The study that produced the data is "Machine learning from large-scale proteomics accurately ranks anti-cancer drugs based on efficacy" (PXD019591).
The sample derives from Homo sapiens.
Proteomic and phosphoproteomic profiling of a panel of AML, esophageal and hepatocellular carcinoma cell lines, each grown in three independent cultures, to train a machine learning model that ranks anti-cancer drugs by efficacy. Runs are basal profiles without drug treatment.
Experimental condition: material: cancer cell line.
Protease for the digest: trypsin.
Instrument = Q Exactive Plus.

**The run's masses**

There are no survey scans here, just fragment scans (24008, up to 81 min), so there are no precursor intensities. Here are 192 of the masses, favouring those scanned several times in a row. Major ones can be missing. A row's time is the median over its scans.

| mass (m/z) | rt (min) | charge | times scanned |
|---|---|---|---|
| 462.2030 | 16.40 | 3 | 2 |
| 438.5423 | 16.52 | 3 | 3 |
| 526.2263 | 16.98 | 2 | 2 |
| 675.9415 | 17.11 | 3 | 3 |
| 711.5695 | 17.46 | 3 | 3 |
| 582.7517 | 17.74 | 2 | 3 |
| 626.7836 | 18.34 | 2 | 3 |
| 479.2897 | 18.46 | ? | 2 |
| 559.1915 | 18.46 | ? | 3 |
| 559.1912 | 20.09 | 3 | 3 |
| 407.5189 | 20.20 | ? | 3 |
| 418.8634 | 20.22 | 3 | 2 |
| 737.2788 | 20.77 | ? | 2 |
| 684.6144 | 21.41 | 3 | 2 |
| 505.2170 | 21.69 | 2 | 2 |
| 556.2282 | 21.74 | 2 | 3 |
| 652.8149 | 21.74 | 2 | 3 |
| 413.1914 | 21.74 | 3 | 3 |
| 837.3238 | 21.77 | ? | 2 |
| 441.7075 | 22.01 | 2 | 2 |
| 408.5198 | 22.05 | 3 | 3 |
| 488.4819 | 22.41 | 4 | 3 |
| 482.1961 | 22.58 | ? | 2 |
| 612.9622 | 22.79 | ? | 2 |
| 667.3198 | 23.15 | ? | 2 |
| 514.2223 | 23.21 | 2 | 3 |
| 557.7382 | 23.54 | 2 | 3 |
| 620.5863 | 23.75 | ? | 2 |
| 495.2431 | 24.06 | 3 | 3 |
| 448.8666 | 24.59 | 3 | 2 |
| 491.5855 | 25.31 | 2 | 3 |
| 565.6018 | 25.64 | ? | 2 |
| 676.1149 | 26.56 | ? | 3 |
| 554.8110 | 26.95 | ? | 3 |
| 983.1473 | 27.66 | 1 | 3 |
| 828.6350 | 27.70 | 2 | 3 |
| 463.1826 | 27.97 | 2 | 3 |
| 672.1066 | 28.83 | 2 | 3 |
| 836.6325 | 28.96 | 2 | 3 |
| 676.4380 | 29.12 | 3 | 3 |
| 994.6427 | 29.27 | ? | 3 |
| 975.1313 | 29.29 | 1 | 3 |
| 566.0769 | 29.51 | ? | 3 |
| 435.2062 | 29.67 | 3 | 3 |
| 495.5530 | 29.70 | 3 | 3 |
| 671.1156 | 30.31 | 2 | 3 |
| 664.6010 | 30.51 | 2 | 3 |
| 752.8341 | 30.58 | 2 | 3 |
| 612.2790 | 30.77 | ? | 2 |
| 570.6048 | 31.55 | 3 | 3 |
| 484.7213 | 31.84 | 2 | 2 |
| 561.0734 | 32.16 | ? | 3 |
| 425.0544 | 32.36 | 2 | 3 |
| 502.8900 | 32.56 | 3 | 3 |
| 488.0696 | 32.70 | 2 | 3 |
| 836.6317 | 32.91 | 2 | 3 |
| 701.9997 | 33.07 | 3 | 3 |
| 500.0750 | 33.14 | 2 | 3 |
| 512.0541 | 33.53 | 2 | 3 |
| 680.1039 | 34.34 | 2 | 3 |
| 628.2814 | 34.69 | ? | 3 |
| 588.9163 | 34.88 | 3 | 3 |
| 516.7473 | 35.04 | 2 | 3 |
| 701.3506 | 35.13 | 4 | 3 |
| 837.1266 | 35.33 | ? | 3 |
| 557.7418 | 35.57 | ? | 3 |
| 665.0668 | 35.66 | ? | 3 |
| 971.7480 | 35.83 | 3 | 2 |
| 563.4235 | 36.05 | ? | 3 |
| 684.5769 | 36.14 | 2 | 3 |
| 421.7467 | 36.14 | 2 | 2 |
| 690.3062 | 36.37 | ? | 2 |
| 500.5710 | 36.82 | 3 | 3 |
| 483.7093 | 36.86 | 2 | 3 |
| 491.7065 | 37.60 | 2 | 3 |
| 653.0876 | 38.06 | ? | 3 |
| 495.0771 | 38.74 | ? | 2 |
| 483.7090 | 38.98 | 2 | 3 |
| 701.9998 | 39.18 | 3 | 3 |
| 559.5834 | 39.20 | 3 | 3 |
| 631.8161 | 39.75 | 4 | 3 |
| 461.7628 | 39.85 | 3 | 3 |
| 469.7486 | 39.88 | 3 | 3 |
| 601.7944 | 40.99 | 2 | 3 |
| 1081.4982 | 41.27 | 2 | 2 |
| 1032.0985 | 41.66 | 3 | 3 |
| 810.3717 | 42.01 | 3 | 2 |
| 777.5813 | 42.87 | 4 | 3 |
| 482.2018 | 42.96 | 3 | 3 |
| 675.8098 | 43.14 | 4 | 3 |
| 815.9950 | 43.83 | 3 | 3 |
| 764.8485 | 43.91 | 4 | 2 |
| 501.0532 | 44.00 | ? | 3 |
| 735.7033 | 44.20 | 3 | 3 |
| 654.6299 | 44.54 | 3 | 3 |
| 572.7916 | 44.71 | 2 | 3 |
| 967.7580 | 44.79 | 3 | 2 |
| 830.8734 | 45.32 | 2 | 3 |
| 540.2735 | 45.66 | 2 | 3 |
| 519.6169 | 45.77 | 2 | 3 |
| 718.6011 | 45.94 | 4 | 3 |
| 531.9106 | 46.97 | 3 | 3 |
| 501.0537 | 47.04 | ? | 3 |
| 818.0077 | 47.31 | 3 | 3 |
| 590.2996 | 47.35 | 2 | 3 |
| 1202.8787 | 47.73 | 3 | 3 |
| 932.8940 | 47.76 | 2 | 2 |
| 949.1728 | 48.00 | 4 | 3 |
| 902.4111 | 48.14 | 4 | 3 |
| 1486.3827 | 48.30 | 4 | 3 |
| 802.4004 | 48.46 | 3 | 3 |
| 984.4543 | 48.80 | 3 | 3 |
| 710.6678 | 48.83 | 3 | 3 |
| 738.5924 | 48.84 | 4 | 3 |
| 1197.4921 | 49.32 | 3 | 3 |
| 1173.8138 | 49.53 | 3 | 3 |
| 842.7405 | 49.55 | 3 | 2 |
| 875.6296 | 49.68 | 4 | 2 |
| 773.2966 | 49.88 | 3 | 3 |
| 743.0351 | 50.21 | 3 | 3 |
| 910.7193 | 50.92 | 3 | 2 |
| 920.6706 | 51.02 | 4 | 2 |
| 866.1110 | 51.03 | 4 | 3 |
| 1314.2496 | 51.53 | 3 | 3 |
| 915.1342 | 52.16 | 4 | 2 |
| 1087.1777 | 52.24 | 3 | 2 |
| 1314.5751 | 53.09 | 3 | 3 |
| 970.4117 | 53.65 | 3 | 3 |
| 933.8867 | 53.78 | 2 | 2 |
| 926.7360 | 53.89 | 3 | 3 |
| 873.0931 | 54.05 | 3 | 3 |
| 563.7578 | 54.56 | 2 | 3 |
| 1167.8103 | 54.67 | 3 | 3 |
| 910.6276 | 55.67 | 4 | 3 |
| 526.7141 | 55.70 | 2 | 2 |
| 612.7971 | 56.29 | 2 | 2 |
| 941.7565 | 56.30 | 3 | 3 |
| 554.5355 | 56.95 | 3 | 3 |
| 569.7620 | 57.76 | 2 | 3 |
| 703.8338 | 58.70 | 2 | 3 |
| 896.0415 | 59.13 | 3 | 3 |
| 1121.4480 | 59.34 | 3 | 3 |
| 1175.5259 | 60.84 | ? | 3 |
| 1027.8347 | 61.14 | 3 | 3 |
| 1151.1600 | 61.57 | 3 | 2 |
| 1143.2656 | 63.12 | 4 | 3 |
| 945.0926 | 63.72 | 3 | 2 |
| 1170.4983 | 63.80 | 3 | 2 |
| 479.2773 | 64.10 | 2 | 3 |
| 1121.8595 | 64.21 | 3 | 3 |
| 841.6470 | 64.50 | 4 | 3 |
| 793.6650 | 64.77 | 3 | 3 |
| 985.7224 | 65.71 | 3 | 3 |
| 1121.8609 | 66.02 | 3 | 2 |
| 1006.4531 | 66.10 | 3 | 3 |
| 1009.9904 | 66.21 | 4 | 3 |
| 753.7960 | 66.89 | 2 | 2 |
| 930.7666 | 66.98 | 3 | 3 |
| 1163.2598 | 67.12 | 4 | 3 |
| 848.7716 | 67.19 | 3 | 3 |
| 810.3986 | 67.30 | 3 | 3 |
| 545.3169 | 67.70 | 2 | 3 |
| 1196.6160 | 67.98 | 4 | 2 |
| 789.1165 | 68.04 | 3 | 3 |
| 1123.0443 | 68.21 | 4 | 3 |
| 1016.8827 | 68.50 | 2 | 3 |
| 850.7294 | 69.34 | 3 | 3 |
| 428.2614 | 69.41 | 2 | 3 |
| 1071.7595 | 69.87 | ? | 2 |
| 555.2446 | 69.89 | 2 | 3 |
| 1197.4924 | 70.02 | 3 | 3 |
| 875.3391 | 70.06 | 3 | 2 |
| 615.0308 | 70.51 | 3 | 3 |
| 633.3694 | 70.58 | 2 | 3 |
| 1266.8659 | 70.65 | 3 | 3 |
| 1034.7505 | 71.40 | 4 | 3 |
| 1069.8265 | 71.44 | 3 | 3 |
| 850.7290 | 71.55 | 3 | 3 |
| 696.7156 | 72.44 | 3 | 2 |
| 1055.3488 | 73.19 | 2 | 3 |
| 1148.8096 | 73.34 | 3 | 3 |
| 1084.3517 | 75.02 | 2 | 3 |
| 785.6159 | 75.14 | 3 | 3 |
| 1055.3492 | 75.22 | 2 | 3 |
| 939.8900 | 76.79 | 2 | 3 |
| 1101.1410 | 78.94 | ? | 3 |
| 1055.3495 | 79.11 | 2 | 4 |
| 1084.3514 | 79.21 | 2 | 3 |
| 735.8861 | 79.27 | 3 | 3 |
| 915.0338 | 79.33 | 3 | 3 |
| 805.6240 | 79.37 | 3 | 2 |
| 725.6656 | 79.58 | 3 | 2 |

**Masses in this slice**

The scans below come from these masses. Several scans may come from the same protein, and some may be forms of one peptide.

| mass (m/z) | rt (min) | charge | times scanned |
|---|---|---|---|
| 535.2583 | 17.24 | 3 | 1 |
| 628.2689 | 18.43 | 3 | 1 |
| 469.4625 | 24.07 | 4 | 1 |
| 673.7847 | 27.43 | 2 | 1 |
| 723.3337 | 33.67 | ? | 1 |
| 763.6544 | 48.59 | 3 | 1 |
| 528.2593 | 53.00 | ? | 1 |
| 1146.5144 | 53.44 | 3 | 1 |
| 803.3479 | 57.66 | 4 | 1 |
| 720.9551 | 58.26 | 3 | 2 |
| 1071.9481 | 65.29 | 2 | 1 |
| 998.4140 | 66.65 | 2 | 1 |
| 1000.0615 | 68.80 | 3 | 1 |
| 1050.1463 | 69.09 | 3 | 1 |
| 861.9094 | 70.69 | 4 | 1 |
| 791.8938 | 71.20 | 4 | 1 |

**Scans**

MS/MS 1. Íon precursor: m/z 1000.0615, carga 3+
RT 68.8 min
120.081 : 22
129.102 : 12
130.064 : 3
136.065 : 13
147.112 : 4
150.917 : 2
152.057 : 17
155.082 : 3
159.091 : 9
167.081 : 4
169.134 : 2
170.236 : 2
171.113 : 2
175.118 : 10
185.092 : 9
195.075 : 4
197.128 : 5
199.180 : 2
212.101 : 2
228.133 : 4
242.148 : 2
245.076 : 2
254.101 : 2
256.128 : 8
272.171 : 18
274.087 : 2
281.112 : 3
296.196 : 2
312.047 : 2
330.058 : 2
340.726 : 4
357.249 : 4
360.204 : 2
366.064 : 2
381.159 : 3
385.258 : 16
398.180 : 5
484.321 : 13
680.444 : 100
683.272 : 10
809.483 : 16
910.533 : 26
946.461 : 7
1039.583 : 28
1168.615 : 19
Possible peptides:
#1 NPWS(ph)DDES(ph)KSES(ph)DLEETEPVVIPR | speculative
#2 NPWS(ph)DDESKS(ph)ES(ph)DLEETEPVVIPR | speculative
#3 NPWS(ph)DDES(ph)KS(ph)ESDLEETEPVVIPR | speculative
#4 NPWSDDES(ph)KS(ph)ES(ph)DLEETEPVVIPR | speculative
The doubt is over which residue is modified.
From: DNA topoisomerase 2-beta (TOP2B, Q02880)
Fragment ions for the leading candidate: {"159.09": "Imm-W", "169.13": "int PV-CO", "175.12": "y1", "195.08": "b2-NH3", "197.13": "int PV", "212.10": "b2", "245.08": "int DE", "272.17": "y2", "296.20": "int PVV", "340.73": "y6^2+", "381.16": "b3-NH3", "385.26": "y3", "398.18": "b3", "484.32": "y4", "680.44": "y6", "809.48": "y7", "910.53": "y8", "1039.58": "y9", "1168.62": "y10"}

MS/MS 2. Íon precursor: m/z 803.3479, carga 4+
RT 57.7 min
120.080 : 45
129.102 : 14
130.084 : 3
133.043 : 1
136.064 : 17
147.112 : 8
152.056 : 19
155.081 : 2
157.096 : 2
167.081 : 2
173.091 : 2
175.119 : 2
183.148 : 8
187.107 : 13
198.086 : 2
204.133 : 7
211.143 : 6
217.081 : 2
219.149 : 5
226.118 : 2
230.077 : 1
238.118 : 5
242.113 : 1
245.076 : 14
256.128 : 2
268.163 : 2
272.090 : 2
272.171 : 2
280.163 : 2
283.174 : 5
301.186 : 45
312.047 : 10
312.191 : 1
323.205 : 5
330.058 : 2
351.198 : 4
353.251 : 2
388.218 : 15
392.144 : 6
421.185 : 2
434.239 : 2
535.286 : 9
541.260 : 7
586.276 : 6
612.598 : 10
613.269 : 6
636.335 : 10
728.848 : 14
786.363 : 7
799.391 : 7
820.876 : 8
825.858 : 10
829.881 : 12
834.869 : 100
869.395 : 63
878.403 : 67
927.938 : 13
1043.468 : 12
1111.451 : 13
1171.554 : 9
Possible peptides:
#1 AS(ph)PITNDGEDEFVPSDGLDKDEYTFSPGK | tentative
#2 ASPIT(ph)NDGEDEFVPSDGLDKDEYTFSPGK | speculative
The doubt is over which residue is modified.
From: DNA topoisomerase 2-beta (TOP2B, Q02880)
Fragment ions for the leading candidate: {"120.08": "Imm-F", "129.10": "y1-H2O", "130.08": "y1-NH3", "147.11": "y1", "155.08": "int PG", "183.15": "int PI-CO", "187.11": "y2-NH3", "204.13": "y2", "211.14": "int PI", "217.08": "int ED-CO", "230.08": "int ND", "238.12": "b3-H3PO4", "242.11": "int SPG", "245.08": "int ED", "283.17": "y3-H2O", "301.19": "y3", "312.19": "int PIT", "351.20": "b4-H3PO4", "388.22": "y4", "392.14": "int DEF", "535.29": "y5", "541.26": "int PITND", "636.34": "y6", "728.85": "y13^2+", "786.36": "y14^2+", "799.39": "y7", "820.88": "y15-H2O^2+", "829.88": "y15^2+", "869.40": "y16-H2O^2+", "878.40": "y16^2+", "927.94": "y17^2+", "1043.47": "y9", "1111.45": "b11-H3PO4", "1171.55": "y10"}

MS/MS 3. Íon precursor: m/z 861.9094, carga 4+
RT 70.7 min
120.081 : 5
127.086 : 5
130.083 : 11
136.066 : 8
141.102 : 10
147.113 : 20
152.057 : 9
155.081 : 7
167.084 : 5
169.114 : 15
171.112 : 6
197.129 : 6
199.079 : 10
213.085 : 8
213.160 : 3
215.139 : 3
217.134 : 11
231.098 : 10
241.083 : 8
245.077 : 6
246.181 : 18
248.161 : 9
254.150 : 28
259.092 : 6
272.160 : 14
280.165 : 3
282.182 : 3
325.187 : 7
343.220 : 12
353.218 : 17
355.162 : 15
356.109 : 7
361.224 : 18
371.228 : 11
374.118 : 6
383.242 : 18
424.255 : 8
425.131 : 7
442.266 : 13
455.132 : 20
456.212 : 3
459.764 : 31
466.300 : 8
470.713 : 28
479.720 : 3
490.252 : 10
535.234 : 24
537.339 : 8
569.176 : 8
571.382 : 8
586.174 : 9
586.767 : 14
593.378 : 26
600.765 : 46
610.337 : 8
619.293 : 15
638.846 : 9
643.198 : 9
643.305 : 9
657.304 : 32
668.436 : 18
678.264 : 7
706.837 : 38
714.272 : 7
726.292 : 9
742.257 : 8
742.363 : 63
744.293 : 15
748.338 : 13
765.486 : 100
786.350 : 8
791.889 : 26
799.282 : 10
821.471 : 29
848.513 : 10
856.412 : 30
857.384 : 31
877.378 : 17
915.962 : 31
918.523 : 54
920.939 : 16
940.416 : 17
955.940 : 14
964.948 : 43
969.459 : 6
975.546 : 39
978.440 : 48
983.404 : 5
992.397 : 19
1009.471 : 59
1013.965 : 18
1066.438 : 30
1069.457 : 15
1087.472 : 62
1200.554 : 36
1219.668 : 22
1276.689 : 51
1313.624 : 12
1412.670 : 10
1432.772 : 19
Possible peptides:
#1 APPC(cam)SGSSITEIINPNY(ph)MGVGPFGPPMPLHVK | firm
From: Phosphatidylinositol 3,4,5-trisphosphate 5-phosphatase 1 (INPP5D, Q92835)
Fragment ions: {"120.08": "Imm-F", "141.10": "a2", "147.11": "y1", "246.18": "y2", "254.15": "int VGP", "325.19": "int INP", "383.24": "y3", "455.13": "int PNY(ph)", "459.76": "y8^2+", "569.18": "int NPNY(ph)", "586.17": "int PNY(ph)M", "593.38": "y5", "610.34": "y11^2+", "638.85": "y12^2+", "643.20": "int PNY(ph)MG", "726.29": "b8-H2O", "744.29": "b8", "821.47": "y7", "857.38": "b9", "918.52": "y8", "940.42": "b10-H2O", "975.55": "y9", "1009.47": "y18^2+", "1069.46": "b11-H2O", "1087.47": "b11", "1200.55": "b12", "1219.67": "y11", "1276.69": "y12", "1432.77": "y14"}

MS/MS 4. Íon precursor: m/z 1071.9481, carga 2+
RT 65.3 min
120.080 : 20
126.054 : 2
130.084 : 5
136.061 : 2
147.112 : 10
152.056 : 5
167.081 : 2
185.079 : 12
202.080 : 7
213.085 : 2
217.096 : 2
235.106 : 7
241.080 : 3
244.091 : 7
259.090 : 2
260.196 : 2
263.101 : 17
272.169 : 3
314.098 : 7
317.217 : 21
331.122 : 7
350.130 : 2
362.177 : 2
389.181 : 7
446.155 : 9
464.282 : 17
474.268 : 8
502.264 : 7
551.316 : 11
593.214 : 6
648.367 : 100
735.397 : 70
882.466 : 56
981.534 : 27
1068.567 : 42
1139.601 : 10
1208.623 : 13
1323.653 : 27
Possible peptides:
#1 FDSNEEDS(ph)ASVFSPSFGLK | firm
From: DNA topoisomerase 2-beta (TOP2B, Q02880)
Fragment ions: {"120.08": "Imm-F", "130.08": "y1-NH3", "147.11": "y1", "202.08": "int SN", "235.11": "a2", "241.08": "int EE-H2O", "244.09": "int NE", "259.09": "int EE", "260.20": "y2", "263.10": "b2", "317.22": "y3", "331.12": "int SNE", "350.13": "b3", "389.18": "int PSFG", "464.28": "y4", "502.26": "int PSFGL", "551.32": "y5", "593.21": "b5", "648.37": "y6", "735.40": "y7", "882.47": "y8", "981.53": "y9", "1068.57": "y10", "1139.60": "y11", "1208.62": "y12-H3PO4", "1323.65": "y13-H3PO4"}

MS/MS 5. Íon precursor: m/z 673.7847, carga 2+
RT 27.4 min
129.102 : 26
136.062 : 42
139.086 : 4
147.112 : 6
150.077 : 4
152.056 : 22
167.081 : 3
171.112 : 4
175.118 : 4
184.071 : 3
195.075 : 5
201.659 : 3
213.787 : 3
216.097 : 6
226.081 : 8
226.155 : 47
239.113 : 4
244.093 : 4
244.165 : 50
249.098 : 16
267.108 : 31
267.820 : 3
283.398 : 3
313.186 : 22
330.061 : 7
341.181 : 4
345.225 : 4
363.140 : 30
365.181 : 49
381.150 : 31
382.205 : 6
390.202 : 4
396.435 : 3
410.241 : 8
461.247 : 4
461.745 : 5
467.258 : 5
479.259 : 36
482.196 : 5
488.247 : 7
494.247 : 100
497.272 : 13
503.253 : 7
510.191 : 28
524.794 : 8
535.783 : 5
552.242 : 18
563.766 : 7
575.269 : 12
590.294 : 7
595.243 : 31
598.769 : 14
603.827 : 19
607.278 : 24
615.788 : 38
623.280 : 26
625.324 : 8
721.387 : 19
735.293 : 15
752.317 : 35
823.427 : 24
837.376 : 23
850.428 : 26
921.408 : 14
Possible peptides:
#1 NEHELEPSS(ph)PK | good
From: PHD finger protein 6 (PHF6, Q8IWS0)
Fragment ions: {"129.10": "y1-H2O", "147.11": "y1", "216.10": "a2", "226.08": "b2-H2O", "226.16": "y2-H2O", "244.09": "b2", "244.17": "y2", "313.19": "y3-H3PO4", "363.14": "b3-H2O", "381.15": "b3", "482.20": "a4", "497.27": "y5-H3PO4", "503.25": "y9-H3PO4^2+", "510.19": "b4", "552.24": "y9^2+", "595.24": "y5", "623.28": "b5", "735.29": "b6-NH3", "752.32": "b6", "837.38": "y7"}

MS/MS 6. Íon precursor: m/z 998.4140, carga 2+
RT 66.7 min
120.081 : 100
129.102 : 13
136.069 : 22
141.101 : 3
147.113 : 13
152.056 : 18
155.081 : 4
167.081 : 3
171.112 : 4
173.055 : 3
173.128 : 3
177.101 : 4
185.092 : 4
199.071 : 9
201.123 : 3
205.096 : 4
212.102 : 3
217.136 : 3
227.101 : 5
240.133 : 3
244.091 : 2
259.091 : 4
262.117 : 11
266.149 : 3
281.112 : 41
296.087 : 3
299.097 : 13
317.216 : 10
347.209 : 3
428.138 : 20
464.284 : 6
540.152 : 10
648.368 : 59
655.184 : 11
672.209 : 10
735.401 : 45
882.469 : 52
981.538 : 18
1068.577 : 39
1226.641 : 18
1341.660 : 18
Relative to scan 4, the neutral mass is about 147.07 Da lighter. Shared peaks include that scan's y1, y3, y4, y6, y7, y8, y9 and y10.
Possible peptides:
#1 DS(ph)NEEDSASVFSPSFGLK | firm
From: DNA topoisomerase 2-beta (TOP2B, Q02880)
Fragment ions: {"120.08": "Imm-F", "129.10": "y1-H2O", "147.11": "y1", "167.08": "int SP-H2O", "171.11": "int GL", "177.10": "int FG-CO", "185.09": "int SP", "205.10": "int FG", "244.09": "int NE", "259.09": "int EE", "299.10": "b3-H3PO4", "317.22": "y3", "428.14": "b4-H3PO4", "464.28": "y4", "648.37": "y6", "672.21": "b6-H3PO4", "735.40": "y7", "882.47": "y8", "981.54": "y9", "1068.58": "y10", "1226.64": "y12", "1341.66": "y13"}

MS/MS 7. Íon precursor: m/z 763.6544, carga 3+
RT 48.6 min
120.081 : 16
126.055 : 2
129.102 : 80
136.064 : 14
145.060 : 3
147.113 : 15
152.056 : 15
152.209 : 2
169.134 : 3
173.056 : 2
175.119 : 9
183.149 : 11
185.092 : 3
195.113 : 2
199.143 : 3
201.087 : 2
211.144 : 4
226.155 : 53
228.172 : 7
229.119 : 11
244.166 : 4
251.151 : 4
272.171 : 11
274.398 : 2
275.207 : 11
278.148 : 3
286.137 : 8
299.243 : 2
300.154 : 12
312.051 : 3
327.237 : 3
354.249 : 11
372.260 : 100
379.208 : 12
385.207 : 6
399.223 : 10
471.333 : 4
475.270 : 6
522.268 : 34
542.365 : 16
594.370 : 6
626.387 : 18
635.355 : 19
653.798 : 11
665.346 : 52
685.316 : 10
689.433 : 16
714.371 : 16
Possible peptides:
#1 KVVEAVNS(ph)DS(ph)DS(ph)EFGIPKK | good
From: DNA topoisomerase 2-beta (TOP2B, Q02880)
Fragment ions: {"120.08": "Imm-F", "129.10": "y1-H2O", "147.11": "y1", "211.14": "b2-NH3", "228.17": "b2", "275.21": "y2", "299.24": "a3", "300.15": "int VEA", "327.24": "b3", "354.25": "y3-H2O", "372.26": "y3", "399.22": "int VVEA", "542.37": "y5", "626.39": "b6", "689.43": "y6"}

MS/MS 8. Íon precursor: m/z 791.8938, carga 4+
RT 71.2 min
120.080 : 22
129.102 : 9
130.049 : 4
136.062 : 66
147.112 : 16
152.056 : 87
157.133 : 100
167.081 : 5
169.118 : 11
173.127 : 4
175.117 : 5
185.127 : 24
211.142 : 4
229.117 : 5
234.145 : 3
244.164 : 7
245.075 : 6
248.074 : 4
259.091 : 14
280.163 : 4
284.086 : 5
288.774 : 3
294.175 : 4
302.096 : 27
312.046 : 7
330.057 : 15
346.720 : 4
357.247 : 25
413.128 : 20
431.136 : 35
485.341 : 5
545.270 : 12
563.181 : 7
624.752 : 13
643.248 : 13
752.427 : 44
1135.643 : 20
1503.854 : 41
Possible peptides:
#1 ALN(deam)GDDRPS(ph)SPVEELPSLAFENFLKPIK | tentative
From: DNA polymerase zeta catalytic subunit (REV3L, O60673), if the peptide is right
Fragment ions: {"120.08": "Imm-F", "129.10": "y1-H2O", "147.11": "y1", "157.13": "a2", "185.13": "b2", "211.14": "int LP", "229.12": "int LN(deam)", "259.09": "int EE", "357.25": "y3", "485.34": "y4", "752.43": "y13^2+", "1135.64": "y9", "1503.85": "y13"}

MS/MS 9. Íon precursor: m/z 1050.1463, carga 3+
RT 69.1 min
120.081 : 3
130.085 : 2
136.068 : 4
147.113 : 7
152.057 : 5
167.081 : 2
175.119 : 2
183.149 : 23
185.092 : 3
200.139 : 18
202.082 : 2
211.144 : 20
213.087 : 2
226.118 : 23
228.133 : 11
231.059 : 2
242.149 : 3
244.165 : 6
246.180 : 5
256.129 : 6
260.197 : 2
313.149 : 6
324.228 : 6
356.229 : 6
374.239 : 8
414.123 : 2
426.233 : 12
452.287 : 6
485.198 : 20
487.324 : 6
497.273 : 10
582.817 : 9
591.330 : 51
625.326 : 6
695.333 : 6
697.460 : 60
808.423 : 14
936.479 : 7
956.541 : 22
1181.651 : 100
Possible peptides:
#1 NISS(ph)DDSEDGLDDSNPLLPQSGDPLIQVK | speculative
#2 NIS(ph)SDDSEDGLDDSNPLLPQSGDPLIQVK | speculative
#3 NISSDDSEDGLDDS(ph)NPLLPQSGDPLIQVK | speculative
#4 NISSDDS(ph)EDGLDDSNPLLPQSGDPLIQVK | speculative
The doubt is over which residue is modified.
From: Chromatin-remodeling ATPase INO80 (INO80, Q9ULG1)
Fragment ions for the leading candidate: {"130.09": "y1-NH3", "147.11": "y1", "183.15": "int PL-CO", "185.09": "int DP-CO", "200.14": "a2", "202.08": "int SN", "211.14": "int PL", "213.09": "int DP", "226.12": "int PQ", "228.13": "b2", "231.06": "int DD", "242.15": "int IQ", "244.17": "y4^2+", "246.18": "y2", "313.15": "int PQS", "324.23": "int PLL", "356.23": "y3-H2O", "374.24": "y3", "426.23": "int LPQS", "452.29": "int LLPQ", "485.20": "int PQSGD", "487.32": "y4", "582.82": "y11-NH3^2+", "591.33": "y11^2+", "697.46": "y6", "956.54": "y9", "1181.65": "y11"}

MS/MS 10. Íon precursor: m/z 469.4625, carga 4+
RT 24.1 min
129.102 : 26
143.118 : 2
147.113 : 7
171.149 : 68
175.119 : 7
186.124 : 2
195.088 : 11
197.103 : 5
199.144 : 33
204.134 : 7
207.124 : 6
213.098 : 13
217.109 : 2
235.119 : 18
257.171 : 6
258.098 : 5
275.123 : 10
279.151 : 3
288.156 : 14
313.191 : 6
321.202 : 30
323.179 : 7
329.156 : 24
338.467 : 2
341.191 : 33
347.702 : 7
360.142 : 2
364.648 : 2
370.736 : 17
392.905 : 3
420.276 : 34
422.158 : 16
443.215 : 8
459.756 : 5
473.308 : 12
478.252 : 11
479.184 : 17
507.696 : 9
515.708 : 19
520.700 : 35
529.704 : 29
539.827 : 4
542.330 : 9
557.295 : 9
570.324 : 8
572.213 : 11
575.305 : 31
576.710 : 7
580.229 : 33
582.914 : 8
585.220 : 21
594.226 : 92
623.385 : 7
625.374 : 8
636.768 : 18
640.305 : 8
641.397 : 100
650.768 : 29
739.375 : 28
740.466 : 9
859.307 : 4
Possible peptides:
#1 GRDY(ph)RDNTELPHHGK | firm
From: Phosphatidylinositol 3,4,5-trisphosphate 5-phosphatase 1 (INPP5D, Q92835)
Fragment ions: {"129.10": "y1-H2O", "147.11": "y1", "186.12": "y2-H2O", "197.10": "b2-NH3", "204.13": "y2", "288.16": "y5^2+", "323.18": "y3-H2O", "329.16": "b3", "341.19": "y3", "364.65": "b5^2+", "422.16": "b6^2+", "478.25": "y4", "479.18": "b7^2+", "520.70": "b8-H2O^2+", "529.70": "b8^2+", "575.31": "y5", "585.22": "b9-H2O^2+", "594.23": "b9^2+", "650.77": "b10^2+"}

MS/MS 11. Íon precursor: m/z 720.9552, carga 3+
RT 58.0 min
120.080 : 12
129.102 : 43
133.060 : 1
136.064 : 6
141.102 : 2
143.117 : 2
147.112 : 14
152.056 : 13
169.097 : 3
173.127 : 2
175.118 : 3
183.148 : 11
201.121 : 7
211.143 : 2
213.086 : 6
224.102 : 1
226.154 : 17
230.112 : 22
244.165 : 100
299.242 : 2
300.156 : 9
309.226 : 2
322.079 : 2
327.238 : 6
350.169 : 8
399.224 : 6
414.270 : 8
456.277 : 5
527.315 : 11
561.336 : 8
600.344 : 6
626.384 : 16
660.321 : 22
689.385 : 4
Relative to scan 7, the neutral mass is about 128.10 Da lighter. Shared peaks include that scan's b3, b6 and y1. Shifted by that mass: that scan's y3 to 244.17 (y2 here), y5 to 414.27 (y4 here), y6 to 561.34 (y5 here).
Possible peptides:
#1 KVVEAVNS(ph)DS(ph)DS(ph)EFGIPK | good
From: DNA topoisomerase 2-beta (TOP2B, Q02880)
Fragment ions: {"120.08": "Imm-F", "129.10": "y1-H2O", "147.11": "y1", "211.14": "b2-NH3", "226.15": "y2-H2O", "244.17": "y2", "299.24": "a3", "300.16": "int VEA", "309.23": "b3-H2O", "327.24": "b3", "399.22": "int VVEA", "414.27": "y4", "456.28": "b4", "527.32": "b5", "561.34": "y5", "626.38": "b6"}

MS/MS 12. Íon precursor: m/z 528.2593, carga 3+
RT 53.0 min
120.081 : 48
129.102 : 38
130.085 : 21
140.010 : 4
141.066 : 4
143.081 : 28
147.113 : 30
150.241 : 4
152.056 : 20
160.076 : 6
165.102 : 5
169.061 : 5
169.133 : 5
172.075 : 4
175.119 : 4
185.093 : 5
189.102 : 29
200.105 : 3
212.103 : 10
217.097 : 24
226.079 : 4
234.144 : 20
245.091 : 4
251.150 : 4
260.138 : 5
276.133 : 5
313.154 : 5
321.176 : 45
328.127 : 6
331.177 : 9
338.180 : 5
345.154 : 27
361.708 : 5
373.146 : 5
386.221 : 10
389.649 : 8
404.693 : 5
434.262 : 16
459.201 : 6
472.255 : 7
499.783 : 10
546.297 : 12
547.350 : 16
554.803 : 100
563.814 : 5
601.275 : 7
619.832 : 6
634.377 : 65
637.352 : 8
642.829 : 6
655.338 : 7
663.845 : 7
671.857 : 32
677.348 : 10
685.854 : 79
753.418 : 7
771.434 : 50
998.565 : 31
Possible peptides:
#1 AAS(ph)FQNLHSLLSSK | firm
From: Uncharacterized protein KIAA1614 (KIAA1614, Q5VZ46)
Fragment ions: {"120.08": "Imm-F", "129.10": "y1-H2O", "130.09": "y1-NH3", "143.08": "b2", "147.11": "y1", "212.10": "b3-H3PO4", "234.14": "y2", "251.15": "int LH", "276.13": "int FQ", "321.18": "y3", "338.18": "int LHS", "386.22": "y7^2+", "434.26": "y4", "499.78": "y9^2+", "547.35": "y5", "554.80": "y10-H2O^2+", "563.81": "y10^2+", "601.28": "b6-H3PO4", "634.38": "y6", "637.35": "y11^2+", "671.86": "y12-H3PO4^2+", "753.42": "y7-H2O", "771.43": "y7", "998.57": "y9"}

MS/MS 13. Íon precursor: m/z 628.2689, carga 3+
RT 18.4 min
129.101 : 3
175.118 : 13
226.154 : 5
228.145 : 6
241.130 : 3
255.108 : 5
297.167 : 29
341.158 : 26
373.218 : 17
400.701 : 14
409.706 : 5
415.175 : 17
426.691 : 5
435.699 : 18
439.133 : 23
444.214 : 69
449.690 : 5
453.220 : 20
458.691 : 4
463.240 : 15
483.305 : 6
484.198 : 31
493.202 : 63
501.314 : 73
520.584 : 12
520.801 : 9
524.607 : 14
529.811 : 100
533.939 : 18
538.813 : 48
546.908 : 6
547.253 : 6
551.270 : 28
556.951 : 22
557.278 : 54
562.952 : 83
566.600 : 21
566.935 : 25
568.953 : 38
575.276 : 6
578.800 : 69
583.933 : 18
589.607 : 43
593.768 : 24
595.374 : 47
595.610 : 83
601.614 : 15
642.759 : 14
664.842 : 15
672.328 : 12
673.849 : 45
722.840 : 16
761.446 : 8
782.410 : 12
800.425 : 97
Possible peptides:
#1 DRS(ph)PHRSS(ph)PSDTRPK | good
From: PHD finger protein 6 (PHF6, Q8IWS0)
Fragment ions: {"129.10": "y1-H2O", "226.15": "y2-H2O", "255.11": "b2-NH3", "341.16": "b3-H3PO4", "409.71": "b7-H3PO4^2+", "415.18": "b6^2+", "439.13": "b3", "449.69": "b7-H2O^2+", "458.69": "b7^2+", "483.31": "y4-H2O", "493.20": "b8-H3PO4^2+", "501.31": "y4", "595.61": "parent-H3PO4^3+", "642.76": "b11-H3PO4^2+", "673.85": "y12-H3PO4^2+", "722.84": "y12^2+", "782.41": "y7-H2O", "800.43": "y7"}

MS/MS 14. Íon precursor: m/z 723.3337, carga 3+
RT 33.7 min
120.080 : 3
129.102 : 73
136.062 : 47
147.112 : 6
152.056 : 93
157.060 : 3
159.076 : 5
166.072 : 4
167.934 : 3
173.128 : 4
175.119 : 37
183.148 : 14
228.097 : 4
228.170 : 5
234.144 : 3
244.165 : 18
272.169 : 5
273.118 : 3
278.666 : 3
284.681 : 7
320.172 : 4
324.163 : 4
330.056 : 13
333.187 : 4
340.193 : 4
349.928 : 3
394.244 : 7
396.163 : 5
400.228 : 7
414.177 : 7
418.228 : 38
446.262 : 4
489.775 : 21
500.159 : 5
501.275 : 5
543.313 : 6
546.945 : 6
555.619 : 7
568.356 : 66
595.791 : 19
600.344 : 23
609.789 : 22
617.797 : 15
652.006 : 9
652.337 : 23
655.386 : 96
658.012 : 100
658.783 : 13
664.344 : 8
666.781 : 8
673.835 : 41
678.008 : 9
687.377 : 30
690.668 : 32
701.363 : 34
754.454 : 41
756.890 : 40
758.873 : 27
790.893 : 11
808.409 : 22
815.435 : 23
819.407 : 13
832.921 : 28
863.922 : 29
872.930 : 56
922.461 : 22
Possible peptides:
#1 KVEVDGS(ph)LS(ph)DSHVSPPAKR | fair
#2 KVEVDGS(ph)LSDS(ph)HVSPPAKR | speculative
#3 KVEVDGSLS(ph)DS(ph)HVSPPAKR | speculative
The doubt is over which residue is modified.
From: ATPase family AAA domain-containing protein 2B (ATAD2B, Q9ULI0)
Fragment ions for the leading candidate: {"175.12": "y1", "228.17": "b2", "284.68": "y5^2+", "324.16": "int SHV", "394.24": "int PPAK", "446.26": "y8^2+", "489.78": "y9^2+", "568.36": "y5", "655.39": "y6", "658.78": "b12-H3PO4^2+", "690.67": "parent-H3PO4^3+", "754.45": "y7"}

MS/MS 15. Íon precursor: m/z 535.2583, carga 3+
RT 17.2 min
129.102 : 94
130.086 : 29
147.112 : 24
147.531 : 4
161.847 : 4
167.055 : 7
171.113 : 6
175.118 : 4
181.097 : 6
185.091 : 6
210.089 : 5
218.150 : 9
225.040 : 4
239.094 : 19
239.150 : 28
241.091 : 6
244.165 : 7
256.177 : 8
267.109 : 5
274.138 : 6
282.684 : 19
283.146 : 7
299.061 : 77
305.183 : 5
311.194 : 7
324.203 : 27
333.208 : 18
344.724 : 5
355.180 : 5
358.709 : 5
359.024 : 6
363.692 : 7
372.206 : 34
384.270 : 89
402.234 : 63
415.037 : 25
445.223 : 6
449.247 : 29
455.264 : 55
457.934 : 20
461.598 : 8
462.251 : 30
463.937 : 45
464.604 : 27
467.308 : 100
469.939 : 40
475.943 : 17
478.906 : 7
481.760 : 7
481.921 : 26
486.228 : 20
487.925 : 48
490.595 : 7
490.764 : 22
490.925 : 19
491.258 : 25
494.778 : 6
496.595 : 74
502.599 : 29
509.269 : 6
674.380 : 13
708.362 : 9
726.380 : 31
Possible peptides:
#1 VRKT(ph)PTS(ph)SGKPSAK | good
From: DNA topoisomerase 2-beta (TOP2B, Q02880)
Fragment ions: {"129.10": "y1-H2O", "130.09": "y1-NH3", "147.11": "y1", "218.15": "y2", "239.15": "b2-NH3", "256.18": "b2", "274.14": "b4-H2O^2+", "282.68": "b5-H3PO4^2+", "283.15": "b4^2+", "305.18": "y3", "333.21": "b6-H3PO4^2+", "372.21": "y8-H3PO4^2+", "384.27": "b3", "402.23": "y4", "467.31": "b4-H3PO4", "502.60": "parent-H3PO4^3+", "674.38": "y7"}

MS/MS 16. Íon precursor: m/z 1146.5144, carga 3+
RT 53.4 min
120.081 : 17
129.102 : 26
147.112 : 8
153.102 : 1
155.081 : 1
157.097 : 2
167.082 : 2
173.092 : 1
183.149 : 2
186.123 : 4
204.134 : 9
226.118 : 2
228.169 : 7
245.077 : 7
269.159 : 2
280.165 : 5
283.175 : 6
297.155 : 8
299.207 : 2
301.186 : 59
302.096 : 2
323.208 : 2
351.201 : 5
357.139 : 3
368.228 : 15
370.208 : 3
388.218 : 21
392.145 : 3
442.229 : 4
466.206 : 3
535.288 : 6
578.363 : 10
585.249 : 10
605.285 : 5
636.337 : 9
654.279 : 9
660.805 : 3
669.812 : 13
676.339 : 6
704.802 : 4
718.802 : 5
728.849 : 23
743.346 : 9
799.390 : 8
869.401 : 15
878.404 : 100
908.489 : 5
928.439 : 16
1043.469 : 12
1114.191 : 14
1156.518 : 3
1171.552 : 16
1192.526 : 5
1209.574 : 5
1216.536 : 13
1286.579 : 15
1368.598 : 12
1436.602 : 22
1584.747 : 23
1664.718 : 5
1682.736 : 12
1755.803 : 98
Possible peptides:
#1 VKAS(ph)PITNDGEDEFVPSDGLDKDEYTFSPGK | firm
From: DNA topoisomerase 2-beta (TOP2B, Q02880)
Fragment ions: {"120.08": "Imm-F", "129.10": "y1-H2O", "147.11": "y1", "155.08": "int PG", "186.12": "y2-H2O", "204.13": "y2", "228.17": "b2", "245.08": "int ED", "283.18": "y3-H2O", "299.21": "b3", "301.19": "y3", "302.10": "int DGE", "357.14": "int PSDG", "368.23": "b4-H3PO4", "370.21": "y4-H2O", "388.22": "y4", "392.15": "int DEF", "466.21": "b4", "535.29": "y5", "578.36": "b6-H3PO4", "585.25": "int PSDGLD", "605.29": "b12-H3PO4^2+", "636.34": "y6", "654.28": "b12^2+", "669.81": "b13-H3PO4^2+", "676.34": "b6", "718.80": "b13^2+", "728.85": "y13^2+", "743.35": "b14-H3PO4^2+", "799.39": "y7", "869.40": "y16-H2O^2+", "878.40": "y16^2+", "908.49": "b9-H3PO4", "928.44": "y8", "1043.47": "y9", "1171.55": "y10", "1192.53": "b11", "1209.57": "b12-H3PO4", "1216.54": "y22^2+", "1286.58": "y11", "1436.60": "b13", "1584.75": "b15-H3PO4", "1664.72": "b15-H2O", "1682.74": "b15", "1755.80": "y16"}

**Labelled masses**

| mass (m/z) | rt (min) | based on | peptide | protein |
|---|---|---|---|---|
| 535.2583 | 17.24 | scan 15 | VRKT(ph)PTS(ph)SGKPSAK | TOP2B |
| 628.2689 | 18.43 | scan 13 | DRS(ph)PHRSS(ph)PSDTRPK | PHF6 |
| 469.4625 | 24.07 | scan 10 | GRDY(ph)RDNTELPHHGK | INPP5D |
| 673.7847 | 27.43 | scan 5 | NEHELEPSS(ph)PK | PHF6 |
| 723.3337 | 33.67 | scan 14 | KVEVDGS(ph)LS(ph)DSHVSPPAKR (site uncertain) | ATAD2B |
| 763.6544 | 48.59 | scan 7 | KVVEAVNS(ph)DS(ph)DS(ph)EFGIPKK | TOP2B |
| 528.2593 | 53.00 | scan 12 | AAS(ph)FQNLHSLLSSK | KIAA1614 |
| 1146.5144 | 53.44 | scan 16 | VKAS(ph)PITNDGEDEFVPSDGLDKDEYTFSPGK | TOP2B |
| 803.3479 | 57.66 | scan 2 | AS(ph)PITNDGEDEFVPSDGLDKDEYTFSPGK (site uncertain) | TOP2B |
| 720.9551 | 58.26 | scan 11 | KVVEAVNS(ph)DS(ph)DS(ph)EFGIPK | TOP2B |
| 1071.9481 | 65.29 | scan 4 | FDSNEEDS(ph)ASVFSPSFGLK | TOP2B |
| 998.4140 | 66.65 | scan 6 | DS(ph)NEEDSASVFSPSFGLK | TOP2B |
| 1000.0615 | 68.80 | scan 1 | NPWS(ph)DDES(ph)KSES(ph)DLEETEPVVIPR (site uncertain) | TOP2B |
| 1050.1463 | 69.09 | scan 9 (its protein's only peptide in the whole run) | NISS(ph)DDSEDGLDDSNPLLPQSGDPLIQVK (site uncertain) | INO80 (rests on one peptide) |
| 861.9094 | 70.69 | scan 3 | APPC(cam)SGSSITEIINPNY(ph)MGVGPFGPPMPLHVK | INPP5D |
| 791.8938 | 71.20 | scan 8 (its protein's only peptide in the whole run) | ALN(deam)GDDRPS(ph)SPVEELPSLAFENFLKPIK (uncertain) | REV3L, if the peptide is right (rests on one peptide) |

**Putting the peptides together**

- Scans 1, 2, 4, 6, 7, 11, 15 and 16: 8 peptides of DNA topoisomerase 2-beta (TOP2B, Q02880). These scans cover residues 1314-1327, 1333-1356, 1397-1427, 1464-1482 and 1515-1533 of its 1626 residues.
- Scans 3 and 10: 2 peptides of Phosphatidylinositol 3,4,5-trisphosphate 5-phosphatase 1 (INPP5D, Q92835). These scans cover residues 899-930 and 1158-1172 of its 1189 residues.
- Scans 5 and 13: 2 peptides of PHD finger protein 6 (PHF6, Q8IWS0). These scans cover residues 147-157 and 197-211 of its 365 residues.